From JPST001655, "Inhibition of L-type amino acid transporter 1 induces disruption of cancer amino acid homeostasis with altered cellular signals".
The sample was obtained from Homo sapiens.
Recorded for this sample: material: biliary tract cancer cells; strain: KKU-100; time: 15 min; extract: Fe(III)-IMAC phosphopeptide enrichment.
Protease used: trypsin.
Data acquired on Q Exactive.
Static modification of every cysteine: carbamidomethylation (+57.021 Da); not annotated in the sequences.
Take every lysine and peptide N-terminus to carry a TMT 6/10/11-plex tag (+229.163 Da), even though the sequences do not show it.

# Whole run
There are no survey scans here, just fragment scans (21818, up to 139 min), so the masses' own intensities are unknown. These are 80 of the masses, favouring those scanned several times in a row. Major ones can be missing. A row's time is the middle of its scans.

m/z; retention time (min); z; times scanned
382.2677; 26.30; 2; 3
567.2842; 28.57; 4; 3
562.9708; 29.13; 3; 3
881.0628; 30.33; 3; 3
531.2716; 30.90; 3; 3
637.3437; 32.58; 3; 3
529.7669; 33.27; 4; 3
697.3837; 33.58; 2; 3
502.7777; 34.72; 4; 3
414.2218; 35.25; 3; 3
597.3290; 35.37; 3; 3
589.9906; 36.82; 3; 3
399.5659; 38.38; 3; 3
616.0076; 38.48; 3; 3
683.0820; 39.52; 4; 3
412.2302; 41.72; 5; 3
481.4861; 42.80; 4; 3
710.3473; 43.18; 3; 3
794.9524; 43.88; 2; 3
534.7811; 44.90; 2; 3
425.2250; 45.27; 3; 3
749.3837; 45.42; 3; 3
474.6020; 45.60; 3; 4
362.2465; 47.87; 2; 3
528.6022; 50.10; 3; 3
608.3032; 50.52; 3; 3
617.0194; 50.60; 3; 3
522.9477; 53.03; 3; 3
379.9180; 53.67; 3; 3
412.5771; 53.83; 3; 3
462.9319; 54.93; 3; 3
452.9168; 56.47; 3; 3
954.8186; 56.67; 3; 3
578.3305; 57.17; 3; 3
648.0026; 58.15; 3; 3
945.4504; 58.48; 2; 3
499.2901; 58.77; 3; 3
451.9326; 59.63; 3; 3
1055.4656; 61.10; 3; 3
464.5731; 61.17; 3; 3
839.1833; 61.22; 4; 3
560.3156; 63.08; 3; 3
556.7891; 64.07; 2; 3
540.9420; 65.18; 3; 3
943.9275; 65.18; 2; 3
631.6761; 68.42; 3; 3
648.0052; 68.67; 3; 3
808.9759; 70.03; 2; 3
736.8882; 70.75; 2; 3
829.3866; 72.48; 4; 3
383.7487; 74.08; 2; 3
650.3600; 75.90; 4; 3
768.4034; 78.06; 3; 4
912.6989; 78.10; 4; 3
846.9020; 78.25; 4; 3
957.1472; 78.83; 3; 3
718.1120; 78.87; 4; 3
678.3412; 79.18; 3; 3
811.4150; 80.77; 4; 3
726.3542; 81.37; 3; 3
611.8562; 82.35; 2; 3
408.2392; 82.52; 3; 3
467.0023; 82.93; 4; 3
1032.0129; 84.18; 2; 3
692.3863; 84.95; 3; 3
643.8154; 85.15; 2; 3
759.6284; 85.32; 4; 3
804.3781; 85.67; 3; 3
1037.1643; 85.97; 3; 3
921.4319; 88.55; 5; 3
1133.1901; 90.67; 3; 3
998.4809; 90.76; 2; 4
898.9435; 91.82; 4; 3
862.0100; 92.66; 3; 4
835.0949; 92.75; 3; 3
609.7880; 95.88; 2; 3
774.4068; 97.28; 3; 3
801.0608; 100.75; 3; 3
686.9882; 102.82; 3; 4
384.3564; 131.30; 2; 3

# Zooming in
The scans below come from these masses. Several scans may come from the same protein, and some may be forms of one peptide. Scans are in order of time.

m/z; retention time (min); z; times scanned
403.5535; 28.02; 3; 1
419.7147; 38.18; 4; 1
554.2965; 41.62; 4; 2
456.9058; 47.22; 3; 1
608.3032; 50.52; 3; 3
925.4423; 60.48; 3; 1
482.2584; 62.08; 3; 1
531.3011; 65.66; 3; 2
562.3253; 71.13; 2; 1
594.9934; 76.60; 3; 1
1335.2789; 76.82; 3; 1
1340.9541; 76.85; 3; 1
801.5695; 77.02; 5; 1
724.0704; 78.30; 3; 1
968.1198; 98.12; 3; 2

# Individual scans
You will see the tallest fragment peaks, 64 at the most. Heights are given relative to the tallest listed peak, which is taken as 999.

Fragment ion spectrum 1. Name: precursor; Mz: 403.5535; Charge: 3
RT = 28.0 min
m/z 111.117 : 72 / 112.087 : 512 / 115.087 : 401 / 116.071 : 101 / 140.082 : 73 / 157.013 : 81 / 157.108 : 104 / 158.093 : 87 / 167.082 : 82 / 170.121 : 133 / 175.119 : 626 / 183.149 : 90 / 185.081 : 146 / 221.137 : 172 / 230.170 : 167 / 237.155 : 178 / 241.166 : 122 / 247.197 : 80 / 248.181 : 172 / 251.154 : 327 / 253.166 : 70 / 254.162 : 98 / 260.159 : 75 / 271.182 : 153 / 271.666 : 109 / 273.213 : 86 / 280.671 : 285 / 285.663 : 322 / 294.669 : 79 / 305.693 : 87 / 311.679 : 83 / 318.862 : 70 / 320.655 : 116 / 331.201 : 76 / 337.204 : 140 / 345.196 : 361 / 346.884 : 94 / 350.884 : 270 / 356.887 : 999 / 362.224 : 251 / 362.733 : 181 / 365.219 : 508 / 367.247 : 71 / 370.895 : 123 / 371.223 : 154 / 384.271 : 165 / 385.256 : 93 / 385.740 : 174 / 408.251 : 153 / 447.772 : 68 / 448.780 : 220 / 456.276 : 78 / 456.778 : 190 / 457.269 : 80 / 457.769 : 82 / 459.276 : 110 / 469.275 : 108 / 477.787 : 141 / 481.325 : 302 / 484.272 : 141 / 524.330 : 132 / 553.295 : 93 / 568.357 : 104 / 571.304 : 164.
Peaks accounted for: 112.087 immonium R-NH3; 157.108 y(1)-H2O; 158.093 y(1)-NH3; 175.119 y(1); 230.170 tag ion; 251.154 b(2)++; 271.182 y(4)++; 285.663 b(3)-H3PO4++; 305.693 y(5)-H3PO4++; 345.196 b(1); 367.247 int(PLR); 370.895 precursor-H3PO4+++; 484.272 b(2)-NH3; 524.330 y(4)-NH3
ID: DRS[Phospho]PLRR
Estimated confidence: 98%

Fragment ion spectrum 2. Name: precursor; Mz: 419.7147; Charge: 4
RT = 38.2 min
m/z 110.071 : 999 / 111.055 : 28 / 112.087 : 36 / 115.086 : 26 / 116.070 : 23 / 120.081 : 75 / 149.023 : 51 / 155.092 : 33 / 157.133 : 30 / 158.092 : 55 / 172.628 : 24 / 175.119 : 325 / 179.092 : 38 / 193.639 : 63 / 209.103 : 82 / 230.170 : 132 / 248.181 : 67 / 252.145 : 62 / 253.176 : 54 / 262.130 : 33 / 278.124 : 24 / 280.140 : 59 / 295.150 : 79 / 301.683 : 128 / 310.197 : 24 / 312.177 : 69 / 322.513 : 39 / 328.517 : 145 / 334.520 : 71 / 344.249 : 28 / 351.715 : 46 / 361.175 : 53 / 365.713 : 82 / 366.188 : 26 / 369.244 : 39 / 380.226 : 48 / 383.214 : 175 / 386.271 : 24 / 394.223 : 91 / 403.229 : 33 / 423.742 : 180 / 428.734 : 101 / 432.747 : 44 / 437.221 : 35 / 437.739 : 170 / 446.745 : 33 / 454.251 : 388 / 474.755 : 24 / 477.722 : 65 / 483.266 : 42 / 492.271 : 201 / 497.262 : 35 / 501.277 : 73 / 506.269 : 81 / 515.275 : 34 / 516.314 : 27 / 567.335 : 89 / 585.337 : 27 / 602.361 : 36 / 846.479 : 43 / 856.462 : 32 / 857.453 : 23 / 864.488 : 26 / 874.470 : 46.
Peaks accounted for: 110.071 immonium H; 112.087 immonium R-NH3; 120.081 immonium F; 158.092 y(1)-NH3; 175.119 y(1); 193.639 b(1)++; 209.103 int(AH); 230.170 tag ion; 280.140 int(AAH); 295.150 y(2)-NH3; 301.683 b(3)-H3PO4++; 312.177 y(2); 365.713 b(4)-H3PO4++; 366.188 y(3)-NH3; 383.214 y(3); 386.271 b(1); 394.223 b(5)-H3PO4++; 437.221 y(4)-NH3; 437.739 b(6)-H3PO4++; 454.251 y(4); 477.722 b(6)-H2O++; 506.269 b(7)-H3PO4++; 516.314 b(2)-NH3; 567.335 y(5); 602.361 b(3)-H3PO4; 874.470 b(6)-H3PO4
ID: RFS[Phospho]QGSHLAAHR
Estimated confidence: 98%

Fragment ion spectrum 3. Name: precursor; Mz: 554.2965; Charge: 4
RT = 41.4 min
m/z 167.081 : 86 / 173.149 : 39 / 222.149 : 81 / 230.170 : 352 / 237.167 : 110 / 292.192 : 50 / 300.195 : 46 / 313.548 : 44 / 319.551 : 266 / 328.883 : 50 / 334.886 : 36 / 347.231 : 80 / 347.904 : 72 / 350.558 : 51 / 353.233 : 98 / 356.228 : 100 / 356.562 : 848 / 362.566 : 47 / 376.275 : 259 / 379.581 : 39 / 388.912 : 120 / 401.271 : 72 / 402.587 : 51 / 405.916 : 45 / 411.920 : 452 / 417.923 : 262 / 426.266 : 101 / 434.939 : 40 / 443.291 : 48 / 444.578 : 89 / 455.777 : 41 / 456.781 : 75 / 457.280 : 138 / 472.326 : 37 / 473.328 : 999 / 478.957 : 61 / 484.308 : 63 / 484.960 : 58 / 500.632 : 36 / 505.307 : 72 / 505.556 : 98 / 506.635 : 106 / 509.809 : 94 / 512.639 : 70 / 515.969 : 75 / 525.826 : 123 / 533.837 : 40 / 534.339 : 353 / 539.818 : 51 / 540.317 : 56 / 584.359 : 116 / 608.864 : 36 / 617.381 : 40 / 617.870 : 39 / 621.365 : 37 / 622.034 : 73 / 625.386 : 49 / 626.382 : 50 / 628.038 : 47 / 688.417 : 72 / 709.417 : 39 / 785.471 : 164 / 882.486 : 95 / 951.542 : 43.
Peaks accounted for: 222.149 b(2)++; 230.170 tag ion; 237.167 y(2)++; 328.883 b(5)+++; 376.275 y(1); 426.266 b(2)-NH3; 443.291 b(2); 473.328 y(2); 484.308 b(5)-NH3++; 534.339 b(6)-H3PO4++; 584.359 y(3)-NH3; 688.417 y(4); 785.471 y(5); 951.542 y(7)-H3PO4
ID: GRPSKT[Phospho]PS[Phospho]PSQPK
Estimated confidence: 85%
Next best: GRPS[Phospho]KTPS[Phospho]PSQPK, probability 10%
The peaks do not settle the modification site.

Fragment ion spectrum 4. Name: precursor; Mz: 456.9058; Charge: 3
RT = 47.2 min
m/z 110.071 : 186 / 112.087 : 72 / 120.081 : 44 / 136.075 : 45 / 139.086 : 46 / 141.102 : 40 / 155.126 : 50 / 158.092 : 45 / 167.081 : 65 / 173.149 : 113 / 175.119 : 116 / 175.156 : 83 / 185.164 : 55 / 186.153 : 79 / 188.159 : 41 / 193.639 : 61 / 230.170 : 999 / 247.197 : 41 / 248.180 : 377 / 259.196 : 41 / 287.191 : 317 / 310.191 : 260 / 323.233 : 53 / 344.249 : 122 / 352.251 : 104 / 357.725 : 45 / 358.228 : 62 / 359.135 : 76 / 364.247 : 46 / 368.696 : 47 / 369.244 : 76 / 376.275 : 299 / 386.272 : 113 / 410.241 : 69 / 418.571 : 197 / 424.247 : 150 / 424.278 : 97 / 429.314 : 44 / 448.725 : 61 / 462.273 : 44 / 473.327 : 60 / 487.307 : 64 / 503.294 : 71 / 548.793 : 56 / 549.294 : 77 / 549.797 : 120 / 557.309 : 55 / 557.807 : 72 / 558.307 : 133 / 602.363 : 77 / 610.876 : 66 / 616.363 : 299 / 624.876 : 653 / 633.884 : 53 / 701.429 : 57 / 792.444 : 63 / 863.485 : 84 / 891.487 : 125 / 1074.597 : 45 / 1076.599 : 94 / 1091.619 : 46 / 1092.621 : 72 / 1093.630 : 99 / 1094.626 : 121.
Peaks accounted for: none
ID: no confident match

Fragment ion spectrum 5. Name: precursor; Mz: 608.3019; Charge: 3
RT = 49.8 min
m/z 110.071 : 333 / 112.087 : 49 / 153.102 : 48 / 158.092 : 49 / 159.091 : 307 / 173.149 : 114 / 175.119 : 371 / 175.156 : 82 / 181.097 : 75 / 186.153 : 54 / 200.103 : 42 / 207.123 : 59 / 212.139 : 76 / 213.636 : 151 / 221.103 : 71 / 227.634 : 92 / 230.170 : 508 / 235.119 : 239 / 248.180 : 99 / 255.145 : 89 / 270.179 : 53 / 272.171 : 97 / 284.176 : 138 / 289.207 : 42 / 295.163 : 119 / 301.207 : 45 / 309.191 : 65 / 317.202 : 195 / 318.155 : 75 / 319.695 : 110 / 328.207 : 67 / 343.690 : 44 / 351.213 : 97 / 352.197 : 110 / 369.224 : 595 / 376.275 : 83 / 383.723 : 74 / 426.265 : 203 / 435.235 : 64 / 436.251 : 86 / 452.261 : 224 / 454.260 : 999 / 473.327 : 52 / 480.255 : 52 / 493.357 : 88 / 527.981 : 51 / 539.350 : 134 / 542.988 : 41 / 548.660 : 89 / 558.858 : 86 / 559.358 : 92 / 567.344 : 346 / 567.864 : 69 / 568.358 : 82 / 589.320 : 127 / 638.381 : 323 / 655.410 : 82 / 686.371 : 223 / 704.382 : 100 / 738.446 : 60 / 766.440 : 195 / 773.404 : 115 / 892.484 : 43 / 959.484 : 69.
Peaks accounted for: 110.071 immonium H; 112.087 immonium R-NH3; 158.092 y(1)-NH3; 159.091 immonium W; 175.119 y(1); 200.103 int(AQ); 207.123 int(PH-CO); 227.634 b(2)++; 230.170 tag ion; 235.119 int(PH); 255.145 y(2)-NH3; 272.171 y(2); 284.176 b(3)++; 289.207 a(1); 295.163 y(5)-H3PO4++; 317.202 b(1); 319.695 b(4)++; 343.690 y(6)-H3PO4++; 351.213 y(3)-H2O; 352.197 y(3)-NH3; 369.224 y(3); 383.723 b(5)++; 426.265 a(2); 436.251 b(2)-H2O; 452.261 y(4)-H3PO4; 454.260 b(2); 539.350 a(3); 567.344 b(3); 589.320 y(5)-H3PO4; 638.381 b(4); 686.371 y(6)-H3PO4; 738.446 a(5); 766.440 b(5); 773.404 y(7)-H3PO4; 959.484 y(8)-H3PO4
ID: SHIAQWSPHT[Phospho]PPR
Estimated confidence: 99%

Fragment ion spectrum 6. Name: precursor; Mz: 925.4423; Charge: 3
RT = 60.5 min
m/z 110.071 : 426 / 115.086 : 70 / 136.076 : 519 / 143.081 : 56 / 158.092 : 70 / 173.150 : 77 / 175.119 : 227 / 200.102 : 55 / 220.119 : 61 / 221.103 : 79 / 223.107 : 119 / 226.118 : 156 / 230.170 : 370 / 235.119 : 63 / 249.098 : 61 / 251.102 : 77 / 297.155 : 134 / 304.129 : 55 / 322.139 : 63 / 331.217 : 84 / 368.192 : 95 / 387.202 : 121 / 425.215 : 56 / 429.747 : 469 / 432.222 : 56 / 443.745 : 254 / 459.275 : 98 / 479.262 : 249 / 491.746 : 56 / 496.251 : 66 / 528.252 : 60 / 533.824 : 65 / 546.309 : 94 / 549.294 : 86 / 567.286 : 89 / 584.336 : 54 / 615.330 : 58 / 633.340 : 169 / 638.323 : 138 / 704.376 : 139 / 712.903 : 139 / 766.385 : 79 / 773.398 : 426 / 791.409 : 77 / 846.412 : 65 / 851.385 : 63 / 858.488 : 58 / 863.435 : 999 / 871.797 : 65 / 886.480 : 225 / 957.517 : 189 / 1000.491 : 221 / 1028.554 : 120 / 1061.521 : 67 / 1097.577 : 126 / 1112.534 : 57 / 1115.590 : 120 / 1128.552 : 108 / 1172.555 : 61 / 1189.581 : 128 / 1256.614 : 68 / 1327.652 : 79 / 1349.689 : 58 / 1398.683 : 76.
Peaks accounted for: 110.071 immonium H; 115.086 int(AA-CO); 136.076 immonium Y; 143.081 int(AA); 158.092 y(1)-NH3; 175.119 y(1); 200.102 int(AQ); 223.107 int(SY-CO); 226.118 int(PQ); 230.170 tag ion; 235.119 int(HP); 251.102 int(SY); 297.155 int(PQA); 304.129 int(ASY-H2O); 322.139 int(ASY); 331.217 b(1); 368.192 int(PQAA); 425.215 y(3); 432.222 y(8)++; 459.275 b(2); 491.746 y(9)-H2O++; 496.251 y(4); 546.309 b(3); 567.286 y(5); 615.330 b(4)-H2O; 633.340 b(4); 638.323 y(6); 704.376 b(5); 766.385 y(7); 773.398 b(6)-H3PO4; 846.412 y(8)-NH3; 863.435 y(8); 886.480 b(7)-H3PO4; 957.517 b(8)-H3PO4; 1000.491 y(9); 1028.554 b(9)-H3PO4; 1115.590 b(10)-H3PO4; 1128.552 y(10); 1256.614 y(11); 1327.652 y(12); 1349.689 b(12)-H3PO4; 1398.683 y(13)
ID: TQSSAS[Phospho]LAASYAAQQHPQAAASYR
Estimated confidence: 99%

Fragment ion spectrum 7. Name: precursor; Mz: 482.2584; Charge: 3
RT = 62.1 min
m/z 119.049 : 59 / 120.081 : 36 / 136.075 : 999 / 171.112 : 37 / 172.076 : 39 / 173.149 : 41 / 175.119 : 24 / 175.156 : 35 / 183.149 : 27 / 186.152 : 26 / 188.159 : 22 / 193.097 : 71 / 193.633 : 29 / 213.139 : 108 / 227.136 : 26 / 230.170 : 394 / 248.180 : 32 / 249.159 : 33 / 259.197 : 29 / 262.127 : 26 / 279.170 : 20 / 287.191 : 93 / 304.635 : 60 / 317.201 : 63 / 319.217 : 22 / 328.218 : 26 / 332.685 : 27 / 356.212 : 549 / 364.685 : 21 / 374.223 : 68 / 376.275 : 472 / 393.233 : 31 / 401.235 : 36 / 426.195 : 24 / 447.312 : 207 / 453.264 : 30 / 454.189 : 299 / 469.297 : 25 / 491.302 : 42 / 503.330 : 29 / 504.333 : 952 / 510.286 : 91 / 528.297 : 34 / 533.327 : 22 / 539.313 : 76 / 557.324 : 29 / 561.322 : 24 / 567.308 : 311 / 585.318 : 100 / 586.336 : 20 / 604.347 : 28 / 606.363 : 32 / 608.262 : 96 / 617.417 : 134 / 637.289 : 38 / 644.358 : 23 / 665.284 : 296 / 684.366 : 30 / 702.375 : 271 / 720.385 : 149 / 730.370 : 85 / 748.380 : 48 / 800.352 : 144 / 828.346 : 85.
Peaks accounted for: 136.075 immonium Y; 171.112 int(LG); 230.170 tag ion; 259.197 a(1); 287.191 b(1); 356.212 b(2)-H3PO4; 376.275 y(1); 426.195 a(2); 447.312 y(2); 453.264 b(3)-H3PO4; 454.189 b(2); 504.333 y(3); 510.286 b(4)-H3PO4; 567.308 b(5)-H3PO4; 608.262 b(4); 617.417 y(4); 637.289 a(5); 665.284 b(5); 730.370 b(6)-H3PO4; 800.352 a(6); 828.346 b(6)
ID: GS[Phospho]PGGYLGAK
Estimated confidence: 99%

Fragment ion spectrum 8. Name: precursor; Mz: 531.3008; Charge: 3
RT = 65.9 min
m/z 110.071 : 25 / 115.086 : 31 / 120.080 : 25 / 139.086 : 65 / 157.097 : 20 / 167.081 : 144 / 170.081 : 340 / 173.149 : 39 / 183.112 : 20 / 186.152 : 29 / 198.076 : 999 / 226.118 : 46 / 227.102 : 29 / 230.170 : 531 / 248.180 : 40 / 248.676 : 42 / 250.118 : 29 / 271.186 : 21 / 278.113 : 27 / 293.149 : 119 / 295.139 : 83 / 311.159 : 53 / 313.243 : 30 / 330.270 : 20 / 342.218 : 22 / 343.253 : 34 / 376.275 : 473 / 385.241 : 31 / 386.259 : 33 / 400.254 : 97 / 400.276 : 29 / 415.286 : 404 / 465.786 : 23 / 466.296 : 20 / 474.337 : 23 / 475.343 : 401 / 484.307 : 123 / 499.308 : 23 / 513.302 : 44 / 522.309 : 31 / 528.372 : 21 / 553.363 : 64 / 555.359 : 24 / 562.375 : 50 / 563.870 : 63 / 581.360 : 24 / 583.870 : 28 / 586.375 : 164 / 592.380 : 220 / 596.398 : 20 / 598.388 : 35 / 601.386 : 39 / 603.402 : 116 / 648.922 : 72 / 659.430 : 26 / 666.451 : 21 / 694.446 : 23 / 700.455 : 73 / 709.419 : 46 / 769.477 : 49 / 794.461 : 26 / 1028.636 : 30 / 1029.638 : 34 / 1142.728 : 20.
Peaks accounted for: 230.170 tag ion; 342.218 y(4)-NH3++; 376.275 y(1); 385.241 y(5)-H3PO4++; 400.276 b(2); 475.343 y(2); 586.375 y(3)-NH3; 596.398 b(4); 603.402 y(3); 700.455 y(4); 769.477 y(5)-H3PO4; 794.461 b(6)-H3PO4
ID: AVPVES[Phospho]PQVK
Estimated confidence: 45%
Next best: AVPVES[Phospho]PVQK, probability 25%
The peaks leave doubt about the order of one residue pair.

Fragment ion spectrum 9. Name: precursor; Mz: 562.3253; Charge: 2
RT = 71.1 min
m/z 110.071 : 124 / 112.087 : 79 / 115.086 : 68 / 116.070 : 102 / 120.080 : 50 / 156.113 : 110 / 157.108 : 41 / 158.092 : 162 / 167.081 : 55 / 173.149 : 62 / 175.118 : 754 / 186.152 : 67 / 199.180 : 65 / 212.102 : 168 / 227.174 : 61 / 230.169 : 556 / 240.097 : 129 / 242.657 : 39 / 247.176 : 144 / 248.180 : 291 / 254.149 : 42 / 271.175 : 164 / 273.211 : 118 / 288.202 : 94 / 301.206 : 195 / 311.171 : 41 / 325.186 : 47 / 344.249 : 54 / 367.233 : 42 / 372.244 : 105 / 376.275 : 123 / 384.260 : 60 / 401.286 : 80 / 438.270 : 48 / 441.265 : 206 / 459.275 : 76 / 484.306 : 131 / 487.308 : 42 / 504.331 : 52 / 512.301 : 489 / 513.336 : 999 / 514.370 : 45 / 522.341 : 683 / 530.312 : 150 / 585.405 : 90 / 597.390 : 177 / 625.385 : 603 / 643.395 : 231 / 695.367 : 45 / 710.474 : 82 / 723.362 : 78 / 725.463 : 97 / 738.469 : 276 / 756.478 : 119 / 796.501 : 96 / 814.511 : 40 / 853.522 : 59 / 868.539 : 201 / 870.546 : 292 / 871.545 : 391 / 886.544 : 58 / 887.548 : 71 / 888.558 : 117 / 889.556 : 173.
Peaks accounted for: 112.087 immonium R-NH3; 157.108 y(1)-H2O; 158.092 y(1)-NH3; 175.118 y(1); 199.180 int(LL-CO); 227.174 int(LL); 230.169 tag ion; 271.175 y(2)-NH3; 273.211 a(1); 288.202 y(2); 301.206 b(1); 344.249 a(2); 372.244 b(2); 384.260 y(3)-NH3; 401.286 y(3); 441.265 b(3)-H3PO4; 512.301 b(4)-H3PO4; 513.336 precursor-H3PO4++; 514.370 y(4); 585.405 y(5); 625.385 b(5)-H3PO4; 695.367 a(5); 723.362 b(5); 725.463 y(7)-H3PO4; 738.469 b(6)-H3PO4
ID: AAS[Phospho]ALLLR
Estimated confidence: 99%

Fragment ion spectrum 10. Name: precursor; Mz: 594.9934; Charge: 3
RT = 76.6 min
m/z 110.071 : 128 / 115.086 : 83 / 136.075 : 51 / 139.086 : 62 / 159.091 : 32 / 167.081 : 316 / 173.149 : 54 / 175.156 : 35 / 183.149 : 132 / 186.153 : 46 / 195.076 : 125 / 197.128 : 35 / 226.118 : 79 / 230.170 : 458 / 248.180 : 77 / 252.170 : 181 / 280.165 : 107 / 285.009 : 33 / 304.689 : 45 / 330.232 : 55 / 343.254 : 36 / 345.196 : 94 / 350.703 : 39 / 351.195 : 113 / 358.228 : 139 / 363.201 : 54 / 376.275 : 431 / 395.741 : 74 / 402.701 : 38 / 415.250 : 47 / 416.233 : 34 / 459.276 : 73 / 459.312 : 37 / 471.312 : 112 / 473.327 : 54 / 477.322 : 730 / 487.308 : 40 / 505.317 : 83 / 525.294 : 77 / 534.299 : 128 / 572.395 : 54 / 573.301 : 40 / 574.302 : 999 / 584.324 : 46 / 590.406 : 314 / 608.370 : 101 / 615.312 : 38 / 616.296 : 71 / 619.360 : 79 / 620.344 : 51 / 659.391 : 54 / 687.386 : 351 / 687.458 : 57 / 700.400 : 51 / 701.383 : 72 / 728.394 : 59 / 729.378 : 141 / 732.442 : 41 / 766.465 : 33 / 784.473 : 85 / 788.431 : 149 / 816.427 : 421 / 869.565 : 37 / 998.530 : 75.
Peaks accounted for: 230.170 tag ion; 330.232 a(1); 358.228 b(1); 376.275 y(1); 459.276 b(2); 459.312 y(2)-H2O; 477.322 y(2); 572.395 y(3)-H2O; 574.302 b(3); 590.406 y(3); 659.391 a(4); 687.386 b(4); 687.458 y(4); 788.431 a(5); 816.427 b(5); 869.565 y(6)-H3PO4; 998.530 b(7)-H3PO4
ID: QTDLELS[Phospho]PLTK
Estimated confidence: 99%

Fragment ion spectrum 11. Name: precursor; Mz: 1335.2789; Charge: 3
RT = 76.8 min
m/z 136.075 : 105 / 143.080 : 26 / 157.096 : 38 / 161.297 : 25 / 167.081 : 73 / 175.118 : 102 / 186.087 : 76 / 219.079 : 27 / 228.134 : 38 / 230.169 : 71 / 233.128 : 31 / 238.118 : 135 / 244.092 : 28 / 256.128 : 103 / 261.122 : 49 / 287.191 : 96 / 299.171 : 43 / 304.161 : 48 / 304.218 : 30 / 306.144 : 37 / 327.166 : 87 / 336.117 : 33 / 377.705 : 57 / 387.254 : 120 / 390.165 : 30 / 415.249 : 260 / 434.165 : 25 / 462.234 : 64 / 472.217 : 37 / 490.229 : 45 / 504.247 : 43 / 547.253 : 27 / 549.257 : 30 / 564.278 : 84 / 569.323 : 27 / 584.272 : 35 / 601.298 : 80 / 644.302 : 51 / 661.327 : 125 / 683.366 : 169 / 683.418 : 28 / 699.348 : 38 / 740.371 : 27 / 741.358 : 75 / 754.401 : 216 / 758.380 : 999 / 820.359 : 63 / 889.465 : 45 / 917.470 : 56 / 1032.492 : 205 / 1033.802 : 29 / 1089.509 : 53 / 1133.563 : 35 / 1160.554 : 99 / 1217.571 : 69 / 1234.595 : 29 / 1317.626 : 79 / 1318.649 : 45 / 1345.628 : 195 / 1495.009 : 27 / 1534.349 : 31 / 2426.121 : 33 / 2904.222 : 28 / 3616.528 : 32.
Peaks accounted for: 136.075 immonium Y; 143.080 int(AA); 175.118 y(1); 186.087 int(NA); 219.079 int(SM); 228.134 int(GAV); 230.169 tag ion; 233.128 int(PY-CO); 238.118 int(PSA-H2O); 244.092 int(DGA); 256.128 int(PSA); 261.122 int(PY); 287.191 b(1); 299.171 int(GAVA); 304.161 y(2); 306.144 int(AAY); 327.166 int(PSAA); 336.117 int(YDG); 387.254 a(2); 390.165 int(PYE); 415.249 b(2); 490.229 int(PSAAY); 547.253 y(4)-NH3; 564.278 y(4); 569.323 b(4); 584.272 int(PPPYE); 644.302 y(5)-NH3; 661.327 y(5); 683.366 b(5); 699.348 y(13)-H3PO4++; 740.371 y(6)-H2O; 741.358 y(6)-NH3; 754.401 b(6); 758.380 y(6); 889.465 a(7); 917.470 b(7); 1032.492 b(8); 1089.509 b(9); 1160.554 b(10); 1217.571 b(11); 1317.626 a(12); 1345.628 b(12)
ID: GQPGNAYDGAGQPSAAYLSMSQGAVANANST[Phospho]PPPYER
Estimated confidence: 35%
Next best: GQPGNAYDGAGQPSAAYLSMSQGAVANANS[Phospho]TPPPYER, probability 25%; GQPGNAYDGAGQPSAAYLSMS[Phospho]QGAVANANSTPPPYER, probability 10%; GQPGNAYDGAGQPSAAYLS[Phospho]MSQGAVANANSTPPPYER, probability 10%
The peaks do not settle the modification site.

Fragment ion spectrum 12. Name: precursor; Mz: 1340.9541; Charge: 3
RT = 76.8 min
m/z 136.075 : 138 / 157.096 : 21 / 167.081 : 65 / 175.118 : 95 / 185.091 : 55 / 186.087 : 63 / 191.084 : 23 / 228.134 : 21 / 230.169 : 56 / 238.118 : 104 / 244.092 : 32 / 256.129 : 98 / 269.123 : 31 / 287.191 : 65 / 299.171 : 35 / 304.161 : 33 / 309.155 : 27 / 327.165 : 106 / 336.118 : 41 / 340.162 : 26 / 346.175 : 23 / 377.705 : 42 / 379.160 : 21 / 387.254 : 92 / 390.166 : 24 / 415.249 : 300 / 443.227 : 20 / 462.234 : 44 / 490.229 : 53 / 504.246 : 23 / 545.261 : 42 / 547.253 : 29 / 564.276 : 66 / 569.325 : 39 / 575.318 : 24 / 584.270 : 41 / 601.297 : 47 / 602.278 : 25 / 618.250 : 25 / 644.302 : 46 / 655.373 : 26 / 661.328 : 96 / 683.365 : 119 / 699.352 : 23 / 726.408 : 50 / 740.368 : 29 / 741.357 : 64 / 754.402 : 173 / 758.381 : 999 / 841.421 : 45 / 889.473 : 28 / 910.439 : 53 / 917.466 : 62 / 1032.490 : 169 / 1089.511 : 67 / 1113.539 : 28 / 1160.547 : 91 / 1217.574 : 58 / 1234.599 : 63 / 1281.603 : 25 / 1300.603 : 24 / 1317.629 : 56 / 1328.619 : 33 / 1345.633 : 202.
Peaks accounted for: 136.075 immonium Y; 157.096 int(PS-CO); 167.081 int(PS-H2O); 175.118 y(1); 185.091 int(PS); 186.087 int(NA); 228.134 int(GAV); 230.169 tag ion; 238.118 int(PSA-H2O); 244.092 int(DGA); 256.129 int(PSA); 269.123 int(PGN); 287.191 b(1); 299.171 int(GAVA); 304.161 y(2); 327.165 int(PSAA); 336.118 int(YDG); 340.162 int(PGNA); 387.254 a(2); 390.166 int(PYE); 415.249 b(2); 490.229 int(PSAAY); 547.253 y(4)-NH3; 564.276 y(4); 569.325 b(4); 584.270 int(PPPYE); 618.250 int(PGNAYD); 644.302 y(5)-NH3; 655.373 a(5); 661.328 y(5); 683.365 b(5); 726.408 a(6); 740.368 y(6)-H2O; 741.357 y(6)-NH3; 754.402 b(6); 758.381 y(6); 841.421 y(7)-H3PO4; 889.473 a(7); 917.466 b(7); 1032.490 b(8); 1089.511 b(9); 1113.539 y(10)-H3PO4; 1160.547 b(10); 1217.574 b(11); 1317.629 a(12); 1345.633 b(12)
ID: GQPGNAYDGAGQPSAAYLSM[Oxidation]SQGAVANANST[Phospho]PPPYER with an M+1 precursor
Estimated confidence: 85%
Next best: GQPGNAYDGAGQPSAAYLSM[Oxidation]SQGAVANANS[Phospho]TPPPYER with an M+1 precursor, probability 5%
The peaks do not settle the modification site.

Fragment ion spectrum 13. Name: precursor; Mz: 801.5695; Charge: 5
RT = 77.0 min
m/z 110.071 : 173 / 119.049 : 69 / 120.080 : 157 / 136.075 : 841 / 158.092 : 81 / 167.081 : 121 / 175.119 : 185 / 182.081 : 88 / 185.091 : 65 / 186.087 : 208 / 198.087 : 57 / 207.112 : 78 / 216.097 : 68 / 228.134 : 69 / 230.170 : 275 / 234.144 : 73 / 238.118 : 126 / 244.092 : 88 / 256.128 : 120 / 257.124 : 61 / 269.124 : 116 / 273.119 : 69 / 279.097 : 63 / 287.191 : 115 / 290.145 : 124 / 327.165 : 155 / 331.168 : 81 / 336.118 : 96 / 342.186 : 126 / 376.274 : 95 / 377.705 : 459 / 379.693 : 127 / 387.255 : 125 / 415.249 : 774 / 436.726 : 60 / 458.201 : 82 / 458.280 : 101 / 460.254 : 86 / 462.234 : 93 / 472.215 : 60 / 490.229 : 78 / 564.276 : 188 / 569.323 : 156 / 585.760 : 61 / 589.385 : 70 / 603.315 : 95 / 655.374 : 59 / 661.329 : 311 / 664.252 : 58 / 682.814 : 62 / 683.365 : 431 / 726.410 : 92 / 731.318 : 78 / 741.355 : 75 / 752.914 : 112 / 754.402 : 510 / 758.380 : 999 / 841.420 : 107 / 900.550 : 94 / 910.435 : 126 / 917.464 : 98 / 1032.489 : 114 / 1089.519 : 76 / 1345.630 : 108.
Peaks accounted for: 136.075 immonium Y; 158.092 y(1)-NH3; 167.081 int(PS-H2O); 175.119 y(1); 185.091 int(PS); 186.087 int(NA); 198.087 int(SQ-H2O); 216.097 int(SQ); 228.134 int(GAV); 230.170 tag ion; 238.118 int(PSA-H2O); 244.092 int(DGA); 256.128 int(PSA); 257.124 int(AGQ); 269.124 int(PGN); 273.119 int(SQG); 279.097 int(YD); 287.191 b(1); 327.165 int(PSAA); 331.168 y(5)++; 336.118 int(YDG); 379.693 y(6)++; 387.255 a(2); 415.249 b(2); 490.229 int(PSAAY); 564.276 y(4); 569.323 b(4); 603.315 int(PSAAYL); 655.374 a(5); 661.329 y(5); 683.365 b(5); 726.410 a(6); 741.355 y(6)-NH3; 754.402 b(6); 758.380 y(6); 841.420 y(7)-H3PO4; 917.464 b(7); 1032.489 b(8); 1089.519 b(9); 1345.630 b(12)
ID: GQPGNAYDGAGQPSAAYLSMSQGAVANANST[Phospho]PPPYER
Estimated confidence: 70%
Next best: GQPGNAYDGAGQPSAAYLSMSQGAVANANS[Phospho]TPPPYER, probability 10%
The peaks do not settle the modification site.

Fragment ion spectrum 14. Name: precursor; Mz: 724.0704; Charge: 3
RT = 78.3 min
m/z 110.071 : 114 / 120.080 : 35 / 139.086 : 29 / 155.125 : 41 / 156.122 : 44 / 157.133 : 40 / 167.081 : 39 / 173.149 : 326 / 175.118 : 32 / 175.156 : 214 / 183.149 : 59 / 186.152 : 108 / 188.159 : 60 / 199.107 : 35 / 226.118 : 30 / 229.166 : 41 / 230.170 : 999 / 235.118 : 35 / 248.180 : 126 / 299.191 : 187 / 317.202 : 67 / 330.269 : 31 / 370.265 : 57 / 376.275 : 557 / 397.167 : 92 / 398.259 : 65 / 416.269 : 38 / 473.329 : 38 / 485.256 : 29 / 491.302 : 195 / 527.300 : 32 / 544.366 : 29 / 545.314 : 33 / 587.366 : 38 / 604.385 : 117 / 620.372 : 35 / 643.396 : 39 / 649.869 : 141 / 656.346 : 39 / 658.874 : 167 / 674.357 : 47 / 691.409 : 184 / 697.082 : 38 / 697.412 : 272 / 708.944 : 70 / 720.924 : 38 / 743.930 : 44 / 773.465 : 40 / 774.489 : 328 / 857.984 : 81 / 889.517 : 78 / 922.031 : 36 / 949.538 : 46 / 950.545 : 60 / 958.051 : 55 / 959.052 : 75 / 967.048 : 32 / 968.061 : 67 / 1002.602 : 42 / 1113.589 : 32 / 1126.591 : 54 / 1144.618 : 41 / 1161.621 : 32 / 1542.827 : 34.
Peaks accounted for: 230.170 tag ion; 376.275 y(1); 397.167 b(1); 398.259 b(2)-H3PO4; 491.302 y(2); 527.300 b(3)-H3PO4; 604.385 y(3); 643.396 int(GKID); 649.869 b(8)-H3PO4++; 656.346 b(4)-H3PO4; 691.409 precursor-H3PO4+++; 708.944 y(9)++; 773.465 y(10)++; 774.489 y(5); 889.517 y(6); 1002.602 y(7)
ID: S[Phospho]VEEGKIDGIIDK
Estimated confidence: 99%

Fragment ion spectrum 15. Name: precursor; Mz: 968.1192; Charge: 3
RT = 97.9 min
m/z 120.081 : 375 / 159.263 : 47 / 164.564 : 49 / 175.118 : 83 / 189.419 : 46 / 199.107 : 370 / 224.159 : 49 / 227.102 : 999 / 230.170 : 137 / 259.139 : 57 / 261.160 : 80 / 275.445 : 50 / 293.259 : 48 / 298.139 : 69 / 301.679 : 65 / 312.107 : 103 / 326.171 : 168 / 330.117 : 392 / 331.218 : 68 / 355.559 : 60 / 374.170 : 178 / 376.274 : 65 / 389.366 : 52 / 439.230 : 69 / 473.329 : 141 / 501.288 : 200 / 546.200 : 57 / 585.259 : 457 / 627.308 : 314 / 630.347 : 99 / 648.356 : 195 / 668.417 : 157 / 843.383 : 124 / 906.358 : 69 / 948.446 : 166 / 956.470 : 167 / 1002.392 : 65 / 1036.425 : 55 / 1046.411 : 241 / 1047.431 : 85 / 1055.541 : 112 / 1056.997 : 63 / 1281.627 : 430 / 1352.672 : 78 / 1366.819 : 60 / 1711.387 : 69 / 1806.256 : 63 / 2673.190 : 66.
Peaks accounted for: 120.081 immonium F; 175.118 y(1); 230.170 tag ion; 259.139 y(2)-NH3; 298.139 int(APE); 326.171 int(PEV); 331.218 b(1); 374.170 int(PEF); 439.230 y(3); 501.288 b(3)-H3PO4; 627.308 y(5); 648.356 b(4)-H3PO4; 843.383 y(7); 906.358 b(5); 956.470 y(8); 1046.411 b(7)-H2O; 1055.541 y(9); 1281.627 y(11); 1352.672 y(12)
ID: TS[Phospho]TFCGTPEFLAPEVLTDTSYTR
Estimated confidence: 50%
Next best: TST[Phospho]FCGTPEFLAPEVLTDTSYTR, probability 45%
The peaks do not settle the modification site.

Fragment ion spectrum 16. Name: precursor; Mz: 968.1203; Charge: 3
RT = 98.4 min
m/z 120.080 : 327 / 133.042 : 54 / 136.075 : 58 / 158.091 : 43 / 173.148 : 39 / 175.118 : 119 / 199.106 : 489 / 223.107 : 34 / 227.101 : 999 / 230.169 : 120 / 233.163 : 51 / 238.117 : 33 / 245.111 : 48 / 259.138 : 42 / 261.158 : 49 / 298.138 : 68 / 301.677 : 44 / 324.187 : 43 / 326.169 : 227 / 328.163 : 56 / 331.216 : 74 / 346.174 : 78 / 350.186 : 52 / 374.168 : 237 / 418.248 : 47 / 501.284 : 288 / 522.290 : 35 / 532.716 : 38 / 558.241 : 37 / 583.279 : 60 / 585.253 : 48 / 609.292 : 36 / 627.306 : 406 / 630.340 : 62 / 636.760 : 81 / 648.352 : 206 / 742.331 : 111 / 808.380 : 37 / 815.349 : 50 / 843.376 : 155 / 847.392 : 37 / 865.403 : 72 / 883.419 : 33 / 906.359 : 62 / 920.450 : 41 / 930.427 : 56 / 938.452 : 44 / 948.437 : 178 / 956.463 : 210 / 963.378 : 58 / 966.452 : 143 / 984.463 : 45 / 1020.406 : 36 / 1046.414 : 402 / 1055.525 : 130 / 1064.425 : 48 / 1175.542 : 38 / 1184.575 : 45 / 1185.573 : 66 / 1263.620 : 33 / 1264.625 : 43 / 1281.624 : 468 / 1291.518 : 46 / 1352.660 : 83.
Peaks accounted for: 120.080 immonium F; 133.042 immonium C(cam); 136.075 immonium Y; 158.091 y(1)-NH3; 175.118 y(1); 199.106 int(TP); 227.101 int(PE); 230.169 tag ion; 233.163 int(FL-CO); 259.138 y(2)-NH3; 261.158 int(FL); 298.138 int(APE); 326.169 int(PEV); 331.216 b(1); 374.168 int(PEF); 418.248 b(2); 501.284 b(3)-H3PO4; 609.292 y(5)-H2O; 627.306 y(5); 648.352 b(4)-H3PO4; 742.331 y(6); 808.380 b(5)-H3PO4; 843.376 y(7); 865.403 b(6)-H3PO4; 906.359 b(5); 938.452 y(8)-H2O; 956.463 y(8); 963.378 b(6); 966.452 b(7)-H3PO4; 1046.414 b(7)-H2O; 1055.525 y(9); 1064.425 b(7); 1184.575 y(10); 1185.573 y(10) 13C; 1263.620 y(11)-H2O; 1264.625 y(11)-H2O 13C; 1281.624 y(11); 1352.660 y(12)
ID: TST[Phospho]FCGTPEFLAPEVLTDTSYTR
Estimated confidence: 95%
Next best: TS[Phospho]TFCGTPEFLAPEVLTDTSYTR, probability 5%
The peaks do not settle the modification site.

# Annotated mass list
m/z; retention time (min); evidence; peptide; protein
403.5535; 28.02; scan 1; DRS[Phospho]PLRR; RBM14 (or a close relative)
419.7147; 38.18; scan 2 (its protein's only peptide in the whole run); RFS[Phospho]QGSHLAAHR; REPIN1 (rests on one peptide)
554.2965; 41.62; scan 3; GRPSKT[Phospho]PS[Phospho]PSQPK (site uncertain); PDS5B
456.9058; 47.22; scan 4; no label; -
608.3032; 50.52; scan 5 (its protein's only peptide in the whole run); SHIAQWSPHT[Phospho]PPR; IL6ST (rests on one peptide)
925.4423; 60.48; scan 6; TQSSAS[Phospho]LAASYAAQQHPQAAASYR; RBM14
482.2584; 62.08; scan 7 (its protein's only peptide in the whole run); GS[Phospho]PGGYLGAK; NMT2 (rests on one peptide)
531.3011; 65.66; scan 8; AVPVES[Phospho]PQVK (only a guess); -
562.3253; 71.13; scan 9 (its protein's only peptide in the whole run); AAS[Phospho]ALLLR; ISCU (rests on one peptide)
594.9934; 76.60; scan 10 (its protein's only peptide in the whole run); QTDLELS[Phospho]PLTK; SKA2 (rests on one peptide)
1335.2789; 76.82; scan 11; GQPGNAYDGAGQPSAAYLSMSQGAVANANST[Phospho]PPPYER (only a guess); RBM14, if the peptide is right
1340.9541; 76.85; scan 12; GQPGNAYDGAGQPSAAYLSM[Oxidation]SQGAVANANST[Phospho]PPPYER with an M+1 precursor (site uncertain); RBM14
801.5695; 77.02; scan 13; GQPGNAYDGAGQPSAAYLSMSQGAVANANST[Phospho]PPPYER (uncertain); RBM14, if the peptide is right
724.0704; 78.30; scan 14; S[Phospho]VEEGKIDGIIDK; SYAP1
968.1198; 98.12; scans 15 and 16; TST[Phospho]FCGTPEFLAPEVLTDTSYTR (site uncertain); PKN1

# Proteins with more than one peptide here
- Scans 1, 6 and 12: 3 peptides of RNA-binding protein 14 (RBM14, Q96PK6). These scans cover residues 213-219 and 518-578 of its 669 residues. 1 of the peptides could also come from a close relative. Scans 11 and 13 may belong here too.